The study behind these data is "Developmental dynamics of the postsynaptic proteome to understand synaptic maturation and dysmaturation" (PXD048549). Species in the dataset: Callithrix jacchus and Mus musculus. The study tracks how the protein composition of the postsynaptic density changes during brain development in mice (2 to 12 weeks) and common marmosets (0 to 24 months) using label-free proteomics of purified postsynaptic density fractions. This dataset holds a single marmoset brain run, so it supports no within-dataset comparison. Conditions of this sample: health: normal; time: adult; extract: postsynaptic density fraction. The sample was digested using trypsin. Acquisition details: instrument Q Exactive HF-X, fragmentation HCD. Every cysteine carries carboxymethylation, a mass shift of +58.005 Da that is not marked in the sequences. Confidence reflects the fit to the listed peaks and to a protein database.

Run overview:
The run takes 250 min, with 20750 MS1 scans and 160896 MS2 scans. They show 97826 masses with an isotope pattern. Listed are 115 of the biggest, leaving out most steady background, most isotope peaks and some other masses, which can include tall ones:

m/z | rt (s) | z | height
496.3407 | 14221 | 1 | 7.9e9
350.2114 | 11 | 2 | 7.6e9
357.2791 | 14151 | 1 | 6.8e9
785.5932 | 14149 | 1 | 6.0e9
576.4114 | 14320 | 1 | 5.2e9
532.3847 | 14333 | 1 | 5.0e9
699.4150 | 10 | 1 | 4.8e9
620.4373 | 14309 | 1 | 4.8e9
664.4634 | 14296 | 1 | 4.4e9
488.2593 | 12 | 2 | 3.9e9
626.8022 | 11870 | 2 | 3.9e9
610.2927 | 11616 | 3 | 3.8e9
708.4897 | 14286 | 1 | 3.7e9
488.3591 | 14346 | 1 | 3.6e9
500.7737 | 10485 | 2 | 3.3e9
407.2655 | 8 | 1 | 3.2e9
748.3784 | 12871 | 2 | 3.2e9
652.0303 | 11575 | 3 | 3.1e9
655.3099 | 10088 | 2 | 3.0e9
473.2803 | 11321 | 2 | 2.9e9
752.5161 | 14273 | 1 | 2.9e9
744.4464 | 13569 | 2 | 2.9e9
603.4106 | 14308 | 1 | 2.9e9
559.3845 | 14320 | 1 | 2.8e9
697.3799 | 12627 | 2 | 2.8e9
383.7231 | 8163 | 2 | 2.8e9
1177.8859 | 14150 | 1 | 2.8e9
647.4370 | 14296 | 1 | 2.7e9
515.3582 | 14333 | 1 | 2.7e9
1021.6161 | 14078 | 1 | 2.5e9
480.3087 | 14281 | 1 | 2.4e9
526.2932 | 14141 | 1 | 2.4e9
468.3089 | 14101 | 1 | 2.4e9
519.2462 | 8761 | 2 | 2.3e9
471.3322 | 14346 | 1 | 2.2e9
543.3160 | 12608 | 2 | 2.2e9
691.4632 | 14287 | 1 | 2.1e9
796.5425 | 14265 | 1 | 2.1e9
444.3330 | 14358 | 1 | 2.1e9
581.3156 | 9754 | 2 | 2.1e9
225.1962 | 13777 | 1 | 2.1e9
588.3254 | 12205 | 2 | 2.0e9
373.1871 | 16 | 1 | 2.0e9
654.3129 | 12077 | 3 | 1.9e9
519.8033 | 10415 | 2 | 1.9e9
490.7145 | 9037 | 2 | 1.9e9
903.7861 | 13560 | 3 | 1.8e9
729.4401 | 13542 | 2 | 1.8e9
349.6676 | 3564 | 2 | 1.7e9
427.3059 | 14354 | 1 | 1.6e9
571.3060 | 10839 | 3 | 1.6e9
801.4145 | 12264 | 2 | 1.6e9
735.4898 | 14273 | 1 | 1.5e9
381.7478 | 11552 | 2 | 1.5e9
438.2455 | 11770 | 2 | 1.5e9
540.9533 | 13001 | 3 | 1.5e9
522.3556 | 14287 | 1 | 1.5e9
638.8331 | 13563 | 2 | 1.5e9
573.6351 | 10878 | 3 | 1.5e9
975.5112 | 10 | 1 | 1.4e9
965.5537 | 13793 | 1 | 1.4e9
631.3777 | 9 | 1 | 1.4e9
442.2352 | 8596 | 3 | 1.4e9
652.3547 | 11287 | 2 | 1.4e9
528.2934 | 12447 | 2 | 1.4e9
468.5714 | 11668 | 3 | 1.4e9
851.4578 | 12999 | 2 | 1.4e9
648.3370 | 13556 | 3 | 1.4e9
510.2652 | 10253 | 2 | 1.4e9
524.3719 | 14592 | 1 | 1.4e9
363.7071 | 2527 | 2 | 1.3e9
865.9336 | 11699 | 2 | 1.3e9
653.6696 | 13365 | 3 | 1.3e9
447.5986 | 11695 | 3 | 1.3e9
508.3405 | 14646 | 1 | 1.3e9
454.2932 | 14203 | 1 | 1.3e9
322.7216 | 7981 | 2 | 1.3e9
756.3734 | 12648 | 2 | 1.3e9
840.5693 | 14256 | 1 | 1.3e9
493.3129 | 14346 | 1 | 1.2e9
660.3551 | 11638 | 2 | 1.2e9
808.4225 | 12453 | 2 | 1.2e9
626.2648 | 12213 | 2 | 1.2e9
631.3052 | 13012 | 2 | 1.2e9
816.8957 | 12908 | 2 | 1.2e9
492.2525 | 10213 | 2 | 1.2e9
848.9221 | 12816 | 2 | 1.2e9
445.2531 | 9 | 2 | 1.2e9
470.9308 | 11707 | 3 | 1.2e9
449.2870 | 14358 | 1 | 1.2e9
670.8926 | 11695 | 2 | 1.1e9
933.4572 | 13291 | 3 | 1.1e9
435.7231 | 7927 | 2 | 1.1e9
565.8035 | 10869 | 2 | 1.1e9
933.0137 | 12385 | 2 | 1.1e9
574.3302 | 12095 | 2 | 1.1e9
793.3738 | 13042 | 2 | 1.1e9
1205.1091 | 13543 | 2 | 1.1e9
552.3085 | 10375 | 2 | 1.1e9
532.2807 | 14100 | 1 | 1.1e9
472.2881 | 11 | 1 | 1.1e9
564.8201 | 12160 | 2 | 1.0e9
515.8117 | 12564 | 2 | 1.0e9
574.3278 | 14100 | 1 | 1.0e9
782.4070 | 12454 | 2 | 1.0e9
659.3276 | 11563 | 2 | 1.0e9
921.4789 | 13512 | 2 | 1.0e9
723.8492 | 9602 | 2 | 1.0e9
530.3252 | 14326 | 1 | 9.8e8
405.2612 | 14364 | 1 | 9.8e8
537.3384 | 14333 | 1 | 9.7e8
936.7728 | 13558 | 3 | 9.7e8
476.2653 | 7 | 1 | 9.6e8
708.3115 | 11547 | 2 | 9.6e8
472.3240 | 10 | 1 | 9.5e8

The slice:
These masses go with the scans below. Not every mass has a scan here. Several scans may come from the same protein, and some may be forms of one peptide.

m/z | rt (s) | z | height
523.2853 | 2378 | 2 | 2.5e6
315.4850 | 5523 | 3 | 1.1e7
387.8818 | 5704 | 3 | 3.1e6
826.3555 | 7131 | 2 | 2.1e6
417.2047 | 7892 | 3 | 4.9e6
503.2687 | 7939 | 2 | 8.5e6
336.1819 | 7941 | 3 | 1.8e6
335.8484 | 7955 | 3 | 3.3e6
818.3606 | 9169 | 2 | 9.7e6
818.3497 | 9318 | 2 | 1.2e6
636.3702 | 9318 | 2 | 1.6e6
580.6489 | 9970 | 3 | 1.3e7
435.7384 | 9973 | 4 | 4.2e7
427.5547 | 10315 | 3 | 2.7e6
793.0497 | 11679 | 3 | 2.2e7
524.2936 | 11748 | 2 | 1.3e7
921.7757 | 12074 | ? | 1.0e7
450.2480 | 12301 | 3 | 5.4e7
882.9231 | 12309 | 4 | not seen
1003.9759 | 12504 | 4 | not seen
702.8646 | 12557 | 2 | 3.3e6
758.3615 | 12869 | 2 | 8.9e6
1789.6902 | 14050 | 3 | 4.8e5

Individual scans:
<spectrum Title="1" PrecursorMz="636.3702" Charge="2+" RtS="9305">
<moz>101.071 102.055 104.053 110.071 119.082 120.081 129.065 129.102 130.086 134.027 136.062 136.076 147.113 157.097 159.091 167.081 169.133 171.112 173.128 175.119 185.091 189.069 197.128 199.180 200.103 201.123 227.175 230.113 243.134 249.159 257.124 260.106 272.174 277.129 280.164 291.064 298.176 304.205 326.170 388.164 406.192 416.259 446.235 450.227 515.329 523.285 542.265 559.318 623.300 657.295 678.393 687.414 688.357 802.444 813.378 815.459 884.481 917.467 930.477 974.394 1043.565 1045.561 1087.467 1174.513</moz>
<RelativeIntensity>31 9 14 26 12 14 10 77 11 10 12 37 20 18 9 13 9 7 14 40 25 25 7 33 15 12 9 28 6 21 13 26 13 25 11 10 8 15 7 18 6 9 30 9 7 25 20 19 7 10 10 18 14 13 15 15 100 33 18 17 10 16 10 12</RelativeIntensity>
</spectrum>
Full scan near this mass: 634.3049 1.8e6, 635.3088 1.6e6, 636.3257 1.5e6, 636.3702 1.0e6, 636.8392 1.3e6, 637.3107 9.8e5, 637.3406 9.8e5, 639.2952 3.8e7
Match: LIKDDGTLQLR, probability 0.95
Source protein: Contactin-associated protein 1 (CNTNAP1, U3F7V4)
Matched peaks: 175.119 [y1+ +R] | 416.259 [y3+ +QL] | 687.414 [y6+ +GTL] | 802.444 [y7+ +D] | 917.467 [y8+ +D] | 1045.561 [y9+ +K] | 523.285 [y9++] | 227.175 [b2+ +LI] | 199.180 [a2+] | 101.071 [imm Q]

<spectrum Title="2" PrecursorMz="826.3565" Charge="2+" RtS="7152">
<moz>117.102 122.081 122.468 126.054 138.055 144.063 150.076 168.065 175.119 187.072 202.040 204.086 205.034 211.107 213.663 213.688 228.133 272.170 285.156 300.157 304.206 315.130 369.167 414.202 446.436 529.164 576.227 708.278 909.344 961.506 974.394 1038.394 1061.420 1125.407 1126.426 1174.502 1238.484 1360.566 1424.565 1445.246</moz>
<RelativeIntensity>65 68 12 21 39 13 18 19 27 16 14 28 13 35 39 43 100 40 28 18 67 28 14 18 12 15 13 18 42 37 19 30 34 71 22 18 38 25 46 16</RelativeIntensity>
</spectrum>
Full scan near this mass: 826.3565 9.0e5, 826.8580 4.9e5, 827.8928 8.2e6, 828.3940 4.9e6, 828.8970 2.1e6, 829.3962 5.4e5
Match: VQGELSESNCGAM(+15.99)PR, probability 0.99
Source protein: Contactin-associated protein 1 (CNTNAP1, U3F7V4)
Matched peaks: 175.119 [y1+ +R] | 272.170 [y2+ +P] | 708.278 [y6+] | 909.344 [y8+ +SN] | 1038.394 [y9+ +E] | 1424.565 [y13+] | 228.133 [b2+ +VQ] | 285.156 [b3+ +G] | 414.202 [b4+ +E] | 974.394 [y9-CH4SO+] | 1360.566 [y13-CH4SO+] | 211.107 [b2-NH3+] | 300.157 [int(GEL)] | 315.130 [int(QGE)]

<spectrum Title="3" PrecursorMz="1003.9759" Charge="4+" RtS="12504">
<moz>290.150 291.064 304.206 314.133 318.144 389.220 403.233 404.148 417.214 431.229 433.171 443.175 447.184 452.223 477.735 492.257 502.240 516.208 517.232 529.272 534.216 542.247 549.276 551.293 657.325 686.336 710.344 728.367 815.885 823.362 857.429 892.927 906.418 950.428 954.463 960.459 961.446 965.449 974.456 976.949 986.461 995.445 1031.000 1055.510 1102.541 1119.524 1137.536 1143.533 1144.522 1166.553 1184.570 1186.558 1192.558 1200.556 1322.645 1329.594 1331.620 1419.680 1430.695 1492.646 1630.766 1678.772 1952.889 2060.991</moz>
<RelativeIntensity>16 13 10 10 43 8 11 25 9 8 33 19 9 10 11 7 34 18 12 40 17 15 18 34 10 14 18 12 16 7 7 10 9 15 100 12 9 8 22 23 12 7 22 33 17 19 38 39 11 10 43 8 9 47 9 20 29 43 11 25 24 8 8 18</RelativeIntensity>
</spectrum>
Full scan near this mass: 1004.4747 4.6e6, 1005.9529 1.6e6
Match: EFSHMLSRPVPGYEPGYIPGYDTPGYVPGYHGPGYR, probability 0.90
Source protein: Contactin-associated protein 1 (CNTNAP1, U3F7V4)
Matched peaks: 492.257 [y4+] | 549.276 [y5+ +G] | 686.336 [y6+ +H] | 906.418 [y8+ +GY] | 502.240 [y9++ +P] | 1102.541 [y10+ +V] | 1419.680 [y13+ +PGY] | 710.344 [y13++] | 1952.889 [y18+] | 976.949 [y18++] | 1143.533 [y21++ +GYI] | 1630.766 [b14+] | 815.885 [b14++] | 892.927 [b16++ +PG] | 974.456 [b17++ +Y] | 2060.991 [b18+ +I] | 1031.000 [b18++] | 1329.594 [y24-NH3++] | 965.449 [b17-H2O++] | 314.133 [int(DTP)] | 318.144 [int(PGY)] | 417.214 [int(VPGY)] | 431.229 [int(PGYI)] | 433.171 [int(PGYD)] | 447.184 [int(PGYE)] | 534.216 [int(PGYDT)]

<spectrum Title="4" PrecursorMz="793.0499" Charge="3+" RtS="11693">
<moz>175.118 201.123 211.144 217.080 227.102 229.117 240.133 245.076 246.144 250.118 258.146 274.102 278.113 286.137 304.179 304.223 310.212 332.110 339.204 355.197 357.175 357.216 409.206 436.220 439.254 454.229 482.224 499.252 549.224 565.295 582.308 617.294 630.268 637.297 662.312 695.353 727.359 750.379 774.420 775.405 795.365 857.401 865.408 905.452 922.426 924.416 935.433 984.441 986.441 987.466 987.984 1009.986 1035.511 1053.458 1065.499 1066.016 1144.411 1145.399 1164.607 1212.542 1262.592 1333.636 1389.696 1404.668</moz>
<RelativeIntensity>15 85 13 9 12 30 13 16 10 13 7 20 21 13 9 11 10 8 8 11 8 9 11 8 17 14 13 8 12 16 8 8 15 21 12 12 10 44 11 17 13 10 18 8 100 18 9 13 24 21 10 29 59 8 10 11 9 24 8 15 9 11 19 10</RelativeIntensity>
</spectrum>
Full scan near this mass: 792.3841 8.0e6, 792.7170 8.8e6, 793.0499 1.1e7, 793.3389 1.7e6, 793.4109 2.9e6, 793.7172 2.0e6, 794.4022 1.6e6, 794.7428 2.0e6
Match: DLQGGEKEEPEKLGDICTSLR as its M+2 isotope, probability 0.99
Source protein: Synaptotagmin (SYT2, U3D3N3)
Matched peaks: 175.118 [y1+ +R] | 637.297 [y5+] | 750.379 [y6+ +I] | 865.408 [y7+ +D] | 922.426 [y8+ +G] | 1035.511 [y9+ +L] | 582.308 [y10++ +K] | 1389.696 [y12+ +PE] | 695.353 [y12++] | 1009.986 [y18++] | 229.117 [b2+ +DL] | 357.175 [b3+ +Q] | 857.401 [b8+] | 986.441 [b9+ +E] | 1212.542 [b11+ +PE] | 727.359 [b13++ +KL] | 662.312 [b12-NH3++] | 201.123 [a2+] | 227.102 [int(EP)] | 240.133 [int(EK-H2O)] | 258.146 [int(EK)] | 286.137 [int(LGD)] | 355.197 [int(PEK)]

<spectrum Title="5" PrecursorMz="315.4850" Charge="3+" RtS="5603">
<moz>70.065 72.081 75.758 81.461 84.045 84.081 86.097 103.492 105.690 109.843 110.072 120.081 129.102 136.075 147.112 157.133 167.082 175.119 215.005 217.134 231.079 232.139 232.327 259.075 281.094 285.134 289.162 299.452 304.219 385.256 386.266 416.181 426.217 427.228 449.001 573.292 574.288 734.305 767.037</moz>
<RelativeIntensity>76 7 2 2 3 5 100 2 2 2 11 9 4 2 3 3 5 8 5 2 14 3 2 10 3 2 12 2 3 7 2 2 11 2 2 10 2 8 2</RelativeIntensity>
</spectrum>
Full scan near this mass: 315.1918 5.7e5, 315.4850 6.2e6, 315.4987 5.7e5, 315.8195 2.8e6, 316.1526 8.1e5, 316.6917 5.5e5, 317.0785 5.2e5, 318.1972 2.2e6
Match: LPCFHGGR, probability 0.99
Source protein: Contactin-associated protein 1 (CNTNAP1, U3F7V4)
Matched peaks: 175.119 [y1+ +R] | 232.139 [y2+ +G] | 289.162 [y3+ +G] | 426.217 [y4+ +H] | 573.292 [y5+ +F] | 734.305 [y6+ +C] | 416.181 [y7++ +P] | 231.079 [int(PC-CO)] | 259.075 [int(PC)] | 285.134 [int(FH)] | 70.065 [imm P] | 86.097 [imm L/I] | 110.072 [imm H] | 120.081 [imm F]

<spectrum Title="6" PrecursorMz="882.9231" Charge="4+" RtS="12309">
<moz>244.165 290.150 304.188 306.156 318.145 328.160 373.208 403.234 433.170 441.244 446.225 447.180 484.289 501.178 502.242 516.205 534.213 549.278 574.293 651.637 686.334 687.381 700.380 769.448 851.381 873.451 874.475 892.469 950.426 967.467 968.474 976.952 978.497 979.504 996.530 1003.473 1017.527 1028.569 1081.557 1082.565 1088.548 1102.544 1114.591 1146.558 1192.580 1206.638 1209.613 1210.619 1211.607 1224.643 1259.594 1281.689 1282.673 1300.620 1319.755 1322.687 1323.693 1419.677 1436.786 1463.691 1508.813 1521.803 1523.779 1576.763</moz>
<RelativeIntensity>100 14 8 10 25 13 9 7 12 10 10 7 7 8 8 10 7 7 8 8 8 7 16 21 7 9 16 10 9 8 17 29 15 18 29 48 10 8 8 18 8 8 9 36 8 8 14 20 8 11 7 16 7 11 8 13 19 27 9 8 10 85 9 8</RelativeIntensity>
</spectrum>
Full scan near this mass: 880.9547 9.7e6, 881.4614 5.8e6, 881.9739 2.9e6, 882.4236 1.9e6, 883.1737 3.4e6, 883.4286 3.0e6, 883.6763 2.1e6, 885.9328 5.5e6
Relative to scan 3, the neutral mass is about 484.21 Da lighter. Shared peaks include that scan's y5+, y6+, y9++, y10+, y13+ and y18++. Moved by the same mass: that scan's b14+ to 1146.558 (b10+ here), b18+ to 1576.763 (b14+ here).
Match: M(+15.99)LSRPVPGYEPGYIPGYDTPGYVPGYHGPGYR, probability 0.90
Source protein: Contactin-associated protein 1 (CNTNAP1, U3F7V4)
Matched peaks: 549.278 [y5+] | 686.334 [y6+ +H] | 1003.473 [y9+ +PGY] | 502.242 [y9++] | 1102.544 [y10+ +V] | 1419.677 [y13+ +PGY] | 976.952 [y18++] | 651.637 [y18+++] | 700.380 [b6+] | 1017.527 [b9+ +PGY] | 1146.558 [b10+ +E] | 1300.620 [b12+ +PG] | 1463.691 [b13+ +Y] | 1576.763 [b14+ +I] | 1082.565 [b10-CH4SO+] | 318.145 [int(PGY)] | 433.170 [int(PGYD)]

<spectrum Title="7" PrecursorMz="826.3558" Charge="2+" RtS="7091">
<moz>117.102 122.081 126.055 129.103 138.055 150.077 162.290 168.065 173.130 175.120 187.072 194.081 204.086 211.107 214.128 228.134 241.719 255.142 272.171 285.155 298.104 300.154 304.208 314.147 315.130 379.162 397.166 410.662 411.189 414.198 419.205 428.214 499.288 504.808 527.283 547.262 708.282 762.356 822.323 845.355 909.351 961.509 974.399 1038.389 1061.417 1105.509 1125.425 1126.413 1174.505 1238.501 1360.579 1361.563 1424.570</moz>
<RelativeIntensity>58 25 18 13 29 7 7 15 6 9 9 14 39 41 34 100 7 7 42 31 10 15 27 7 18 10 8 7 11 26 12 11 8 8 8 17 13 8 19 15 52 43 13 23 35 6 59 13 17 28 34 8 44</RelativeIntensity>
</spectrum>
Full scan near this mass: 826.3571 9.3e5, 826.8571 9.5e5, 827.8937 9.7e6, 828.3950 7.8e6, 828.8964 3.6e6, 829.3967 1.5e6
Same precursor as scan 2. The peaks in common include that scan's b3+, b4+, y1+, y2+, y6+, y8+, y9+ and y13+.
Match: VQGELSESNCGAM(+15.99)PR, probability 0.99
Source protein: Contactin-associated protein 1 (CNTNAP1, U3F7V4)
Matched peaks: 175.120 [y1+ +R] | 272.171 [y2+ +P] | 419.205 [y3+ +M(+15.99)] | 547.262 [y5+ +GA] | 708.282 [y6+ +C] | 822.323 [y7+ +N] | 909.351 [y8+ +S] | 1038.389 [y9+ +E] | 1125.425 [y10+ +S] | 1238.501 [y11+ +L] | 1424.570 [y13+ +GE] | 228.134 [b2+ +VQ] | 285.155 [b3+ +G] | 414.198 [b4+ +E] | 527.283 [b5+ +L] | 255.142 [y2-NH3+] | 845.355 [y8-CH4SO+] | 974.399 [y9-CH4SO+] | 1174.505 [y11-CH4SO+] | 1360.579 [y13-CH4SO+] | 211.107 [b2-NH3+] | 397.166 [b4-NH3+] | 499.288 [a5+] | 187.072 [int(GE)] | 300.154 [int(GEL)] | 315.130 [int(QGE)] | 428.214 [int(QGEL)]

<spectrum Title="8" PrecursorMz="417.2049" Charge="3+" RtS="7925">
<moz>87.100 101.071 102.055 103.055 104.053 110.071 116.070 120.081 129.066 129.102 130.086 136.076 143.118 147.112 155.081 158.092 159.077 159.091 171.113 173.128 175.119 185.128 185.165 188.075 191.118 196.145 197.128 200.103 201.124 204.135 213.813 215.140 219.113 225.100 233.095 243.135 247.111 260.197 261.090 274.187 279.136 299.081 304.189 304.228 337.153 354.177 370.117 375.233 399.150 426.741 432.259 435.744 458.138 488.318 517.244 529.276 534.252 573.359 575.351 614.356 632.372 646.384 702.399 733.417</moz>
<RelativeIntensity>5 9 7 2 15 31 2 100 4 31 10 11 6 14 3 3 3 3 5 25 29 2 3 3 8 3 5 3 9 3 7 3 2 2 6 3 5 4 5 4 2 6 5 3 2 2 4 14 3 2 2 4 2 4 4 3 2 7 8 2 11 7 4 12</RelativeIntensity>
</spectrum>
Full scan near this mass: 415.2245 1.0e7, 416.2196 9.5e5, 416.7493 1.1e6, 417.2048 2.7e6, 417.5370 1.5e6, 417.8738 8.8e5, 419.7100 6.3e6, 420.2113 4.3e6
Match: FACHSASLTVR, probability 0.99
Source protein: Non-POU domain-containing octamer-binding protein (NONO, U3F519)
Matched peaks: 175.119 [y1+ +R] | 274.187 [y2+ +V] | 375.233 [y3+ +T] | 488.318 [y4+ +L] | 575.351 [y5+ +S] | 646.384 [y6+ +A] | 733.417 [y7+ +S] | 435.744 [y8++ +H] | 219.113 [b2+ +FA] | 158.092 [y1-NH3+] | 426.741 [y8-H2O++] | 191.118 [a2+] | 159.077 [int(SA)] | 173.128 [int(SL-CO)] | 197.128 [int(LT-H2O)] | 201.124 [int(SL)] | 215.140 [int(LT)] | 225.100 [int(HS)] | 299.081 [int(CH)] | 370.117 [int(ACH)] | 110.071 [imm H] | 120.081 [imm F]

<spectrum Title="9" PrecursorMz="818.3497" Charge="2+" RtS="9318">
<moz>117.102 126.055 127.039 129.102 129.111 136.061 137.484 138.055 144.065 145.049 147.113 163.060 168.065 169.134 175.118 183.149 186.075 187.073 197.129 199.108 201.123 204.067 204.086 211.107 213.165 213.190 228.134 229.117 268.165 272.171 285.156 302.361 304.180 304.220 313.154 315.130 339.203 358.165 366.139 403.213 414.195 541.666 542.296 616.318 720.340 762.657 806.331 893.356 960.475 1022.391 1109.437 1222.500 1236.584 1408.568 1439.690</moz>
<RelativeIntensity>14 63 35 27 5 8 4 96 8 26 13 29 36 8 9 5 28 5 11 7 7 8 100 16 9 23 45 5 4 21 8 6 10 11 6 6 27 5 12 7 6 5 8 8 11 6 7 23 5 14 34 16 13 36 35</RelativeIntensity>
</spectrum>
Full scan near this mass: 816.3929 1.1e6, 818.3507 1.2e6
Compared with scan 7, this peptide measures about 16.01 Da lighter. Shared peaks include scan 7's b2+, b3+, b4+, y1+ and y2+. Moved by the same mass: scan 7's y8+ to 893.356, y9+ to 1022.391, y10+ to 1109.437, y11+ to 1222.500, y13+ to 1408.568.
Match: VQGELSESNCGAMPR, probability 0.90
Source protein: Contactin-associated protein 1 (CNTNAP1, U3F7V4)
Matched peaks: 175.118 [y1+ +R] | 272.171 [y2+ +P] | 403.213 [y3+ +M] | 806.331 [y7+] | 893.356 [y8+ +S] | 1022.391 [y9+ +E] | 1109.437 [y10+ +S] | 1222.500 [y11+ +L] | 1408.568 [y13+ +GE] | 228.134 [b2+ +VQ] | 285.156 [b3+ +G] | 414.195 [b4+ +E] | 211.107 [b2-NH3+] | 315.130 [int(QGE)]

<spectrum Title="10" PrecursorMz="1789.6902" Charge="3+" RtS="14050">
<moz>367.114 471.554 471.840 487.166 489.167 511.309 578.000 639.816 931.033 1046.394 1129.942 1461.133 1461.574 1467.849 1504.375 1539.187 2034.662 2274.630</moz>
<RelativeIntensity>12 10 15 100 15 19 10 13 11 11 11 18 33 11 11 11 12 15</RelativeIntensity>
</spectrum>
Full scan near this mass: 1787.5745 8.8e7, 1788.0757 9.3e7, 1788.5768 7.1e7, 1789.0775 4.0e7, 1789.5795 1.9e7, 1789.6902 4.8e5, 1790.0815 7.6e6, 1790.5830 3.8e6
Match: no reliable match

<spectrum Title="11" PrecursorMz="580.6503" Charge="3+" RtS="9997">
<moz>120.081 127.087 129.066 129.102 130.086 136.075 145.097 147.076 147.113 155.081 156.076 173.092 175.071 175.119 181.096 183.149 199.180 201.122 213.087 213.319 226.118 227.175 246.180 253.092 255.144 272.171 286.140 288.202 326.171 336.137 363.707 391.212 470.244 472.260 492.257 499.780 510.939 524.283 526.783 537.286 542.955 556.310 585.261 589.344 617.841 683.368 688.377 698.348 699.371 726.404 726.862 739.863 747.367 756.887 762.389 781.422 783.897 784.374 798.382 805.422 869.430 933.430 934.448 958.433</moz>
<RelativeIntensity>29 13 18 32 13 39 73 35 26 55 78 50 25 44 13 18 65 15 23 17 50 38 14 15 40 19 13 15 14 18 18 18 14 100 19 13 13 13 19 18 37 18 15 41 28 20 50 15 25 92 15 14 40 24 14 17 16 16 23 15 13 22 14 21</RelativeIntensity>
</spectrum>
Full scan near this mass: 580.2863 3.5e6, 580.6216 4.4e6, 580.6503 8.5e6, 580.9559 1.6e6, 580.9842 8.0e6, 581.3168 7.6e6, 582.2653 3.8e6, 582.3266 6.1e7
Match: LPDYPRPGRPVPGYR, probability 0.90
Source protein: Contactin-associated protein 1 (CNTNAP1, U3F7V4)
Matched peaks: 175.119 [y1+ +R] | 492.257 [y4+ +PGY] | 688.377 [y6+ +PV] | 499.780 [y9++ +PGR] | 472.260 [y12+++ +YPR] | 542.955 [y14+++ +PD] | 326.171 [b3+ +LPD] | 526.783 [b9++] | 617.841 [y11-NH3++] | 699.371 [y12-NH3++] | 756.887 [y13-NH3++] | 805.422 [y14-NH3++] | 183.149 [a2+] | 136.075 [imm Y]

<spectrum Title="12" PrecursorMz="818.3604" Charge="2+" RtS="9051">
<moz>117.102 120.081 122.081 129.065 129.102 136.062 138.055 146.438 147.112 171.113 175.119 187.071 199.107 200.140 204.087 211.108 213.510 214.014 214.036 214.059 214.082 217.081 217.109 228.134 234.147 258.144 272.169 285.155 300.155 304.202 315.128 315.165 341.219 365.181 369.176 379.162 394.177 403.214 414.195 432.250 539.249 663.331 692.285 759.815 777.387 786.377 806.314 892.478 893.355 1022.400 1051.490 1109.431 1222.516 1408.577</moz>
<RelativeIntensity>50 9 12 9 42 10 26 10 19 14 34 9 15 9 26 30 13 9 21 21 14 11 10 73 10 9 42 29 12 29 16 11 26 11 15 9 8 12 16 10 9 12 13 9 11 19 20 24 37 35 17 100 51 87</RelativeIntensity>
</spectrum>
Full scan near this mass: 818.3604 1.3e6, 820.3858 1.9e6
Same precursor as scan 9, but 4 min earlier. Shared peaks include that scan's y2+, y3+, y7+, y8+, y9+, y10+, y11+ and y13+.
Match: VQGELSESNCGAMPR, probability 0.99
Source protein: Contactin-associated protein 1 (CNTNAP1, U3F7V4)
Matched peaks: 175.119 [y1+ +R] | 272.169 [y2+ +P] | 403.214 [y3+ +M] | 692.285 [y6+ +CGA] | 806.314 [y7+ +N] | 893.355 [y8+ +S] | 1022.400 [y9+ +E] | 1109.431 [y10+ +S] | 1222.516 [y11+ +L] | 1408.577 [y13+ +GE] | 228.134 [b2+ +VQ] | 285.155 [b3+ +G] | 414.195 [b4+ +E] | 759.815 [y14-H2O++] | 211.108 [b2-NH3+] | 200.140 [a2+] | 129.065 [int(GA)] | 187.071 [int(GE)] | 217.081 [int(SE)] | 300.155 [int(GEL)] | 315.128 [int(QGE)]

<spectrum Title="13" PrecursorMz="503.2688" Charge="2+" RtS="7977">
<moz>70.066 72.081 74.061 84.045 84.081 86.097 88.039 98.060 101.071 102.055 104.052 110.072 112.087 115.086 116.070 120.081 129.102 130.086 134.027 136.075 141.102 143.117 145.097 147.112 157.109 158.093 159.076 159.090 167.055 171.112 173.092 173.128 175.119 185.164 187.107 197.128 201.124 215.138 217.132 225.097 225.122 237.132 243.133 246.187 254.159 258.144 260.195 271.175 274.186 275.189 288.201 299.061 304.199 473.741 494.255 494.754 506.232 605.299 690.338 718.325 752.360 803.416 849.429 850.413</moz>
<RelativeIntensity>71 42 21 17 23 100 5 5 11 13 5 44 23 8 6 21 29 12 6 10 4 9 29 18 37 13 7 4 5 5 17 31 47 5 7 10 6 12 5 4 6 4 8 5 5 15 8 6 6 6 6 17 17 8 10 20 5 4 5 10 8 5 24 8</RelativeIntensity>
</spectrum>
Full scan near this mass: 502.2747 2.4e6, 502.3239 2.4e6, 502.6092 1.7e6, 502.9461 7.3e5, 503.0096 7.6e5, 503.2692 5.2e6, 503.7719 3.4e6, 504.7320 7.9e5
Match: RPFVGCLR, probability 0.99
Source protein: Contactin-associated protein 1 (CNTNAP1, U3F7V4)
Matched peaks: 175.119 [y1+ +R] | 288.201 [y2+ +L] | 506.232 [y4+ +GC] | 605.299 [y5+ +V] | 752.360 [y6+ +F] | 849.429 [y7+ +P] | 254.159 [b2+ +RP] | 718.325 [b6+] | 157.109 [y1-H2O+] | 158.093 [y1-NH3+] | 271.175 [y2-NH3+] | 237.132 [b2-NH3+] | 690.338 [a6+] | 494.255 [prec-H2O++] | 494.754 [prec-NH3++] | 70.066 [imm P] | 72.081 [imm V] | 86.097 [imm L/I] | 112.087 [imm R-NH3] | 120.081 [imm F]

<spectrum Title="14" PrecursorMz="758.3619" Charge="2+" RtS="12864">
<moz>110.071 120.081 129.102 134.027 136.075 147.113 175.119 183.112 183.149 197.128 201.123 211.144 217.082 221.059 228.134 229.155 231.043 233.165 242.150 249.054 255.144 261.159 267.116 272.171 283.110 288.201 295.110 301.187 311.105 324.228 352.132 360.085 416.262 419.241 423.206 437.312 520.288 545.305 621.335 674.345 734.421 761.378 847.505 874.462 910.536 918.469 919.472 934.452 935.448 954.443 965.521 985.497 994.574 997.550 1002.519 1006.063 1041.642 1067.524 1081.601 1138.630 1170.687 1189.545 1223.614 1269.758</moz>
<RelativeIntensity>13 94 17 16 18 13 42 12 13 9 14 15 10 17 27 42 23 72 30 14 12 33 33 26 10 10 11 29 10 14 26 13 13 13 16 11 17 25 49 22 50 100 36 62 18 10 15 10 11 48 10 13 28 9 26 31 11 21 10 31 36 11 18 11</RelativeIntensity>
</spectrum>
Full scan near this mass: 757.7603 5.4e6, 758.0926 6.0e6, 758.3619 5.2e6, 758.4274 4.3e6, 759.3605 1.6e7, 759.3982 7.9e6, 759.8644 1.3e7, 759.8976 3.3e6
Match: CSEGSFLLTTFPR, probability 0.99
Source protein: Non-POU domain-containing octamer-binding protein (NONO, U3F519)
Matched peaks: 175.119 [y1+ +R] | 272.171 [y2+ +P] | 419.241 [y3+ +F] | 520.288 [y4+ +T] | 621.335 [y5+ +T] | 734.421 [y6+ +L] | 847.505 [y7+ +L] | 994.574 [y8+ +F] | 1081.601 [y9+ +S] | 1138.630 [y10+ +G] | 249.054 [b2+ +CS] | 255.144 [y2-NH3+] | 231.043 [b2-H2O+] | 360.085 [b3-H2O+] | 134.027 [a1+] | 221.059 [a2+] | 120.081 [imm F]

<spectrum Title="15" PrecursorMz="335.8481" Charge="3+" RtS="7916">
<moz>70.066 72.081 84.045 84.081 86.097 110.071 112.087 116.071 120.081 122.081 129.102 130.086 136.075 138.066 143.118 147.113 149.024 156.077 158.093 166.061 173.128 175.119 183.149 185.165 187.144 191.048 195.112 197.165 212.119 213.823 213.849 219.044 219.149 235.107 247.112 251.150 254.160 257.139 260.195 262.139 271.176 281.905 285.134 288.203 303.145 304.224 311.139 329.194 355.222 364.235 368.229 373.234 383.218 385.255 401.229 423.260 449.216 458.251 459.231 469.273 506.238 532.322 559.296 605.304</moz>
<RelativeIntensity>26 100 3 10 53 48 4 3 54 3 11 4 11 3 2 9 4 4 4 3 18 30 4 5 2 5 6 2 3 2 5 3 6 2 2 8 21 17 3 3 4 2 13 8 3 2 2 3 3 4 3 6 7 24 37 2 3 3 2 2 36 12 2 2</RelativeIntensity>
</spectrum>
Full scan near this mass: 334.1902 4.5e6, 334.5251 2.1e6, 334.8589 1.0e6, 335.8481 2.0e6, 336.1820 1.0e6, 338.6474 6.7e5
Same neutral mass as scan 13, at another charge. Recurring here: that scan's b2+, y1+, y2+, y4+ and y5+.
Match: RPFVGCLR, probability 0.99
Source protein: Contactin-associated protein 1 (CNTNAP1, U3F7V4)
Matched peaks: 175.119 [y1+ +R] | 288.203 [y2+ +L] | 449.216 [y3+ +C] | 506.238 [y4+ +G] | 605.304 [y5+ +V] | 254.160 [b2+ +RP] | 401.229 [b3+ +F] | 158.093 [y1-NH3+] | 271.176 [y2-NH3+] | 383.218 [b3-H2O+] | 373.234 [a3+] | 191.048 [int(GC-CO)] | 219.044 [int(GC)] | 70.066 [imm P] | 72.081 [imm V] | 86.097 [imm L/I] | 112.087 [imm R-NH3] | 120.081 [imm F]

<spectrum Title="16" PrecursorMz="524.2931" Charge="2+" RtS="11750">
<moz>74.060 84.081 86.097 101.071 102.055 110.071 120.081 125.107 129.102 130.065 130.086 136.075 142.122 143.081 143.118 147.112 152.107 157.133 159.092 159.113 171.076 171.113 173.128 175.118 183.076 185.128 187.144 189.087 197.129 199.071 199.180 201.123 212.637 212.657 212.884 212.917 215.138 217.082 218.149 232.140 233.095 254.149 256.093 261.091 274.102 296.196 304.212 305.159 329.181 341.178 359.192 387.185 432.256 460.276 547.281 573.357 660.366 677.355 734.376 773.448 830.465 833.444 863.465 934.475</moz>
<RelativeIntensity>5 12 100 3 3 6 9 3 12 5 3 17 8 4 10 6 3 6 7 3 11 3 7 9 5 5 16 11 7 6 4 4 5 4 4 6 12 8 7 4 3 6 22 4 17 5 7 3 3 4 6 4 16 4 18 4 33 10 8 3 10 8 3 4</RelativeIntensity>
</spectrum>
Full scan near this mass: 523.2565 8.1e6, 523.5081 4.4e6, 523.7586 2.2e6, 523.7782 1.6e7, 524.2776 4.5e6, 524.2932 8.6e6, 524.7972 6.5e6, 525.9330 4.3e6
Match: LTVCILEAK, probability 0.99
Source protein: Synaptotagmin (SYT2, U3D3N3)
Matched peaks: 147.112 [y1+ +K] | 218.149 [y2+ +A] | 460.276 [y4+ +LE] | 573.357 [y5+ +I] | 734.376 [y6+ +C] | 833.444 [y7+ +V] | 934.475 [y8+ +T] | 215.138 [b2+ +LT] | 129.102 [y1-H2O+] | 130.086 [y1-NH3+] | 201.123 [y2-NH3+] | 329.181 [y3-H2O+] | 197.129 [b2-H2O+] | 296.196 [b3-H2O+] | 187.144 [a2+] | 74.060 [imm T] | 84.081 [imm K-NH3] | 86.097 [imm L/I] | 102.055 [imm E]

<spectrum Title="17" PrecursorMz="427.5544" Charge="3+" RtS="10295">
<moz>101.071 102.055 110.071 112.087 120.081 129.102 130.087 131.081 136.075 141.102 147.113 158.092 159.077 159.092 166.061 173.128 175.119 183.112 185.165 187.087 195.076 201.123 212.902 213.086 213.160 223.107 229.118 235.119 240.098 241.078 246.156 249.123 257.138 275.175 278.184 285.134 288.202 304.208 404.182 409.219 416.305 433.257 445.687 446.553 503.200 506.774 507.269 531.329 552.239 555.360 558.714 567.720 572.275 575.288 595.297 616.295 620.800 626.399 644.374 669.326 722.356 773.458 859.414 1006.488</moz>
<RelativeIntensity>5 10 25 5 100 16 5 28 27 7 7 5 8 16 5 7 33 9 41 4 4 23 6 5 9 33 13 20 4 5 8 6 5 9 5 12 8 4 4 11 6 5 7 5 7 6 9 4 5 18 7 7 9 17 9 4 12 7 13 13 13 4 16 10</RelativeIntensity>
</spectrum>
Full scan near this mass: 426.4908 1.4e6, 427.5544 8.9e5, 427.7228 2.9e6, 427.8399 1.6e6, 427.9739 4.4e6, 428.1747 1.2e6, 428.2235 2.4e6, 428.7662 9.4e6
Match: SYQEELDKLR, probability 0.80
Source protein: peptidylprolyl isomerase (FKBP15, U3FRD2), if the peptide is right
Matched peaks: 175.119 [y1+ +R] | 288.202 [y2+ +L] | 416.305 [y3+ +K] | 531.329 [y4+ +D] | 773.458 [y6+ +EL] | 158.092 [y1-NH3+] | 626.399 [y5-H2O+] | 506.774 [y8-H2O++] | 507.269 [y8-NH3++] | 223.107 [a2+] | 101.071 [imm Q] | 102.055 [imm E] | 112.087 [imm R-NH3] | 136.075 [imm Y]

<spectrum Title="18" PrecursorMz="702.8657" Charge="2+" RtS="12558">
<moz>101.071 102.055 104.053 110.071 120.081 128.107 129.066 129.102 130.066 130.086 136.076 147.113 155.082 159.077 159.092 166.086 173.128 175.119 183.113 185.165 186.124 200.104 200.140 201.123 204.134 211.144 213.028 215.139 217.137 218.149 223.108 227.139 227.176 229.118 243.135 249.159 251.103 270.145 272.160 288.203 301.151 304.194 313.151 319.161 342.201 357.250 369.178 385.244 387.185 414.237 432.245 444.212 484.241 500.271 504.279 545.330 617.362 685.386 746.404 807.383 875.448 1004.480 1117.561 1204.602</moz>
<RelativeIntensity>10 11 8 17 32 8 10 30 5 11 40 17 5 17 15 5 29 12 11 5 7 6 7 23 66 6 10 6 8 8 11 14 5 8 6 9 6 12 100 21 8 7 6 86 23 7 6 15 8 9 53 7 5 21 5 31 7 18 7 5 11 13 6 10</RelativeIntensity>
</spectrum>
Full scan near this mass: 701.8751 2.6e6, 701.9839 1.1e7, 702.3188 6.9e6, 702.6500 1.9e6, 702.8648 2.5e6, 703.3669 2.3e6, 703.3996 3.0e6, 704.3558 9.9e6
Match: VTSLEEELTDLR, probability 0.99
Source protein: peptidylprolyl isomerase (FKBP15, U3FRD2)
Matched peaks: 175.119 [y1+ +R] | 288.203 [y2+ +L] | 504.279 [y4+ +TD] | 617.362 [y5+ +L] | 746.404 [y6+ +E] | 875.448 [y7+ +E] | 1004.480 [y8+ +E] | 1117.561 [y9+ +L] | 1204.602 [y10+ +S] | 201.123 [b2+ +VT] | 183.113 [b2-H2O+] | 270.145 [b3-H2O+] | 173.128 [a2+] | 102.055 [imm E]

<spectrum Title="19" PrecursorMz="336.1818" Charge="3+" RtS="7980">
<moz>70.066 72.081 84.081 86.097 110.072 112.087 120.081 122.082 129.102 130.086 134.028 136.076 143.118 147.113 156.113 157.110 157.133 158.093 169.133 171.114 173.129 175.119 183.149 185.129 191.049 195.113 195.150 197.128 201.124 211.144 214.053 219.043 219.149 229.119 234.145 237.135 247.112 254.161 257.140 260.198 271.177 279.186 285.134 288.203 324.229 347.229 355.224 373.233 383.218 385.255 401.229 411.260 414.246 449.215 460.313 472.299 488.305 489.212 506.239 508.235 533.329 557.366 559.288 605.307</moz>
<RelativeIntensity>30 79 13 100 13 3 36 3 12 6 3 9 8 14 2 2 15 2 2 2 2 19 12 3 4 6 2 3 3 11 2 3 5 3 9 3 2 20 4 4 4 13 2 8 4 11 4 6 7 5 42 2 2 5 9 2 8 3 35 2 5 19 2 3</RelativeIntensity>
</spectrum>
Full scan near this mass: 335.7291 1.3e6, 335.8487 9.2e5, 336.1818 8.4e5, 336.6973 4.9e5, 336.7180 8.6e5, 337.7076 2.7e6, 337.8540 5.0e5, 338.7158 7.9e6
Match: RPFVGCLR as its M+1 isotope, probability 0.99
Source protein: Contactin-associated protein 1 (CNTNAP1, U3F7V4)
Matched peaks: 175.119 [y1+ +R] | 288.203 [y2+ +L] | 449.215 [y3+ +C] | 506.239 [y4+ +G] | 605.307 [y5+ +V] | 254.161 [b2+ +RP] | 401.229 [b3+ +F] | 157.110 [y1-H2O+] | 158.093 [y1-NH3+] | 271.177 [y2-NH3+] | 489.212 [y4-NH3+] | 237.135 [b2-NH3+] | 383.218 [b3-H2O+] | 373.233 [a3+] | 191.049 [int(GC-CO)] | 219.043 [int(GC)] | 70.066 [imm P] | 72.081 [imm V] | 86.097 [imm L/I] | 112.087 [imm R-NH3] | 120.081 [imm F]

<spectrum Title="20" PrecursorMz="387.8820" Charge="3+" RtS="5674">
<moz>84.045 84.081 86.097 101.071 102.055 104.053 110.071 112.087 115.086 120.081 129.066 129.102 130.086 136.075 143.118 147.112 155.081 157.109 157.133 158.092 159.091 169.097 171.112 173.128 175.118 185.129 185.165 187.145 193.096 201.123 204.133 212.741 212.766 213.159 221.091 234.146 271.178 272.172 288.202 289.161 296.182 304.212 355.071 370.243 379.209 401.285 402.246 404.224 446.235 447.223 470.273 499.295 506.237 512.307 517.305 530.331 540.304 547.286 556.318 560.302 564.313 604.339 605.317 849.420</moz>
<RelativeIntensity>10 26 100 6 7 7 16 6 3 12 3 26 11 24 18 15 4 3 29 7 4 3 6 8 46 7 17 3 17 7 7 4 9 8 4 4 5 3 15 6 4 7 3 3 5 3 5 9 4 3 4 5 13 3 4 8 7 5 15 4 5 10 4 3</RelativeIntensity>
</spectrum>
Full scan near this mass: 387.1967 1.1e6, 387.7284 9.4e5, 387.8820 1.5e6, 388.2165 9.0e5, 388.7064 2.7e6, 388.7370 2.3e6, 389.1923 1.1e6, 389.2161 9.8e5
Compared with scan 13, this peptide measures about 156.10 Da heavier. Recurring here: scan 13's y1+, y2+, y4+ and y7+.
Match: RRPFVGCLR, probability 0.98
Source protein: Contactin-associated protein 1 (CNTNAP1, U3F7V4)
Matched peaks: 175.118 [y1+ +R] | 288.202 [y2+ +L] | 506.237 [y4+ +GC] | 605.317 [y5+ +V] | 849.420 [y7+ +PF] | 157.109 [b2++ +RR] | 158.092 [y1-NH3+] | 271.178 [y2-NH3+] | 296.182 [b2-NH3+] | 540.304 [b4-NH3+] | 86.097 [imm L/I] | 112.087 [imm R-NH3] | 120.081 [imm F]
Apparently also in the isolation window: GYGPLGGR [z=2] - 221.091 [b2+] | 289.161 [y3+] | 402.246 [y4+] | 499.295 [y5+] | 556.318 [y6+]

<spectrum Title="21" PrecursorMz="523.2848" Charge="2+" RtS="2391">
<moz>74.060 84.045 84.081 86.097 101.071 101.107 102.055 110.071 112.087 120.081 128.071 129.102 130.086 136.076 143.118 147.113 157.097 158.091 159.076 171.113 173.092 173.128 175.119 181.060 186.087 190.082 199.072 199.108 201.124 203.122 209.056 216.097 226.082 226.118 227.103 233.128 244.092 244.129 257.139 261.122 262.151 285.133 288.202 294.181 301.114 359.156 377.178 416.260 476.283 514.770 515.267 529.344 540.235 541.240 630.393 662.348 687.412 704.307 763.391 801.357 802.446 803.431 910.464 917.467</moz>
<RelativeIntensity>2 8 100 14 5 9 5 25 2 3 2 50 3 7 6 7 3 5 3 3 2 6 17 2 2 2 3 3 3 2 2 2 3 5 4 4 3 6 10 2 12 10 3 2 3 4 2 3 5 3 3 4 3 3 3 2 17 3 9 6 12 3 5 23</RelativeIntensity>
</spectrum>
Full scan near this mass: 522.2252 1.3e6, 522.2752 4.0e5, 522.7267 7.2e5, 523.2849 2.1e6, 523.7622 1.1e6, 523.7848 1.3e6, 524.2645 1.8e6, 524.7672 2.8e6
Compared with scan 1, this peptide measures about 226.17 Da lighter. Recurring here: scan 1's y1+, y3+, y6+, y7+ and y8+.
Match: KDDGTLQLR, probability 0.99
Source protein: Contactin-associated protein 1 (CNTNAP1, U3F7V4)
Matched peaks: 175.119 [y1+ +R] | 288.202 [y2+ +L] | 416.260 [y3+ +Q] | 529.344 [y4+ +L] | 630.393 [y5+ +T] | 687.412 [y6+ +G] | 802.446 [y7+ +D] | 917.467 [y8+ +D] | 244.129 [b2+ +KD] | 359.156 [b3+ +D] | 158.091 [y1-NH3+] | 226.118 [b2-H2O+] | 227.103 [b2-NH3+] | 101.107 [a1+] | 514.770 [prec-NH3++] | 74.060 [imm T] | 84.045 [imm Q-NH3] | 84.081 [imm K-NH3] | 86.097 [imm L/I] | 101.071 [imm Q] | 112.087 [imm R-NH3] | 515.267 [prec-NH3++ 13C]

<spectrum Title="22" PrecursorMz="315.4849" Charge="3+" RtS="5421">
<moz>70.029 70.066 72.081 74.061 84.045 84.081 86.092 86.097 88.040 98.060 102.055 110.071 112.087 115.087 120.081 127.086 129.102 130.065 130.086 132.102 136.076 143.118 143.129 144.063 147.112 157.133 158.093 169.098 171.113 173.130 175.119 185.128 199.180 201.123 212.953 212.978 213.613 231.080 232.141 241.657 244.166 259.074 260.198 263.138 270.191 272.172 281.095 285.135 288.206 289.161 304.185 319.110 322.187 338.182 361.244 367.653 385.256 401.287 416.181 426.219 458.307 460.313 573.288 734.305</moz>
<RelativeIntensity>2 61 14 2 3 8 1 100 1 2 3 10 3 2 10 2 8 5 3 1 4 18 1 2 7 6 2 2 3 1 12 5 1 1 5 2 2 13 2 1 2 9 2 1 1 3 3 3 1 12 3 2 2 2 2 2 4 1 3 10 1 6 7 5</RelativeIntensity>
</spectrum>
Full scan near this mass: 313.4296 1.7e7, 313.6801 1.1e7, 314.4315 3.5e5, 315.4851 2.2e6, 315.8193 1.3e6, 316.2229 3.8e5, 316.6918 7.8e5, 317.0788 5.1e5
Same precursor as scan 5, but 3 min earlier. Shared peaks include that scan's y1+, y2+, y3+, y4+, y5+, y6+ and y7++.
Match: LPCFHGGR, probability 0.99
Source protein: Contactin-associated protein 1 (CNTNAP1, U3F7V4)
Matched peaks: 175.119 [y1+ +R] | 232.141 [y2+ +G] | 289.161 [y3+ +G] | 426.219 [y4+ +H] | 213.613 [y4++] | 573.288 [y5+ +F] | 734.305 [y6+ +C] | 367.653 [y6++] | 416.181 [y7++ +P] | 158.093 [y1-NH3+] | 231.080 [int(PC-CO)] | 259.074 [int(PC)] | 285.135 [int(FH)] | 70.066 [imm P] | 86.097 [imm L/I] | 110.071 [imm H] | 112.087 [imm R-NH3] | 120.081 [imm F]

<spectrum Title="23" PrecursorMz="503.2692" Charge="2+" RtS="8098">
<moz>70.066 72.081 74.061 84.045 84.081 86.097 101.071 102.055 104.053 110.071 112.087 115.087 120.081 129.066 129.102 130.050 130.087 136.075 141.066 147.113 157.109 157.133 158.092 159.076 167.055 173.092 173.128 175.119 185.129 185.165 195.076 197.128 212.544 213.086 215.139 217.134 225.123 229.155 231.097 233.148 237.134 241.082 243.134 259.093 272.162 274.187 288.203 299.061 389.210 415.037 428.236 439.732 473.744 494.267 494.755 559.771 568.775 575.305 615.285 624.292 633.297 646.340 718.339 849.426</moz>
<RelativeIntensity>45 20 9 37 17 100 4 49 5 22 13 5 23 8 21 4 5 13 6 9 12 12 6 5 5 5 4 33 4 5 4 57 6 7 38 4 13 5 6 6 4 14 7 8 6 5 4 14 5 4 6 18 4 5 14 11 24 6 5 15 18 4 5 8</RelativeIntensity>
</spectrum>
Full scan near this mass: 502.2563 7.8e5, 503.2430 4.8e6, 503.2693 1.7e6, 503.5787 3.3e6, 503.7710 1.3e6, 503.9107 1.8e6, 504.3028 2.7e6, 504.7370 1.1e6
Same precursor as scan 13, but 2 min later. The peaks in common include scan 13's b6+, y1+, y2+ and y7+.
Match: RPFVGCLR, probability 0.90
Source protein: Contactin-associated protein 1 (CNTNAP1, U3F7V4)
Matched peaks: 175.119 [y1+ +R] | 288.203 [y2+ +L] | 849.426 [y7+] | 718.339 [b6+] | 157.109 [y1-H2O+] | 158.092 [y1-NH3+] | 237.134 [b2-NH3+] | 494.267 [prec-H2O++] | 494.755 [prec-NH3++] | 70.066 [imm P] | 72.081 [imm V] | 86.097 [imm L/I] | 112.087 [imm R-NH3] | 120.081 [imm F]

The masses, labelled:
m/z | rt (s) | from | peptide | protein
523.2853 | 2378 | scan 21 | KDDGTLQLR | CNTNAP1
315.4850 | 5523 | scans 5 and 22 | LPCFHGGR | CNTNAP1
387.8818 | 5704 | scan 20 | RRPFVGCLR | CNTNAP1
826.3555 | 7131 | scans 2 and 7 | VQGELSESNCGAM(+15.99)PR | CNTNAP1
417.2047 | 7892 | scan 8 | FACHSASLTVR | NONO
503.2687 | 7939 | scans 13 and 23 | RPFVGCLR | CNTNAP1
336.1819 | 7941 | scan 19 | RPFVGCLR as its M+1 isotope | CNTNAP1
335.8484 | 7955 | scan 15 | RPFVGCLR | CNTNAP1
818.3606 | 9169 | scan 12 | VQGELSESNCGAMPR | CNTNAP1
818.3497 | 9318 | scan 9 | VQGELSESNCGAMPR | CNTNAP1
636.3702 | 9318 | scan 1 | LIKDDGTLQLR | CNTNAP1
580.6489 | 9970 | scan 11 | LPDYPRPGRPVPGYR | CNTNAP1
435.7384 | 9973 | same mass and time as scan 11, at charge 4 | LPDYPRPGRPVPGYR | CNTNAP1
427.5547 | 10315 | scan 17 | SYQEELDKLR (uncertain) | FKBP15, if the peptide is right
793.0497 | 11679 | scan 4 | DLQGGEKEEPEKLGDICTSLR as its M+2 isotope | SYT2
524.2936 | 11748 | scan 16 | LTVCILEAK | SYT2
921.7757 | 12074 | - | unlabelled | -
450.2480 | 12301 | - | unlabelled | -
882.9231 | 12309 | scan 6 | M(+15.99)LSRPVPGYEPGYIPGYDTPGYVPGYHGPGYR | CNTNAP1
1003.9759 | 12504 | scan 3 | EFSHMLSRPVPGYEPGYIPGYDTPGYVPGYHGPGYR | CNTNAP1
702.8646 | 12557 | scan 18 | VTSLEEELTDLR | FKBP15
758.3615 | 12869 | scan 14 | CSEGSFLLTTFPR | NONO
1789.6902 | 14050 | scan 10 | unlabelled | -

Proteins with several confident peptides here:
- Scans 1, 2, 3, 5, 6, 7, 9, 11, 12, 13, 15, 19, 20, 21, 22 and 23: 9 peptides of Contactin-associated protein 1 (CNTNAP1, U3F7V4). These scans cover residues 923-931, 965-972, 1022-1072, 1110-1120 and 1240-1254 of its 1377 residues.
- Scans 4 and 16: 2 peptides of Synaptotagmin (SYT2, U3D3N3). These scans cover residues 261-281 and 289-297 of its 421 residues.
- Scans 8 and 14: 2 peptides of Non-POU domain-containing octamer-binding protein (NONO, U3F519). These scans cover residues 143-153 and 208-220 of its 471 residues.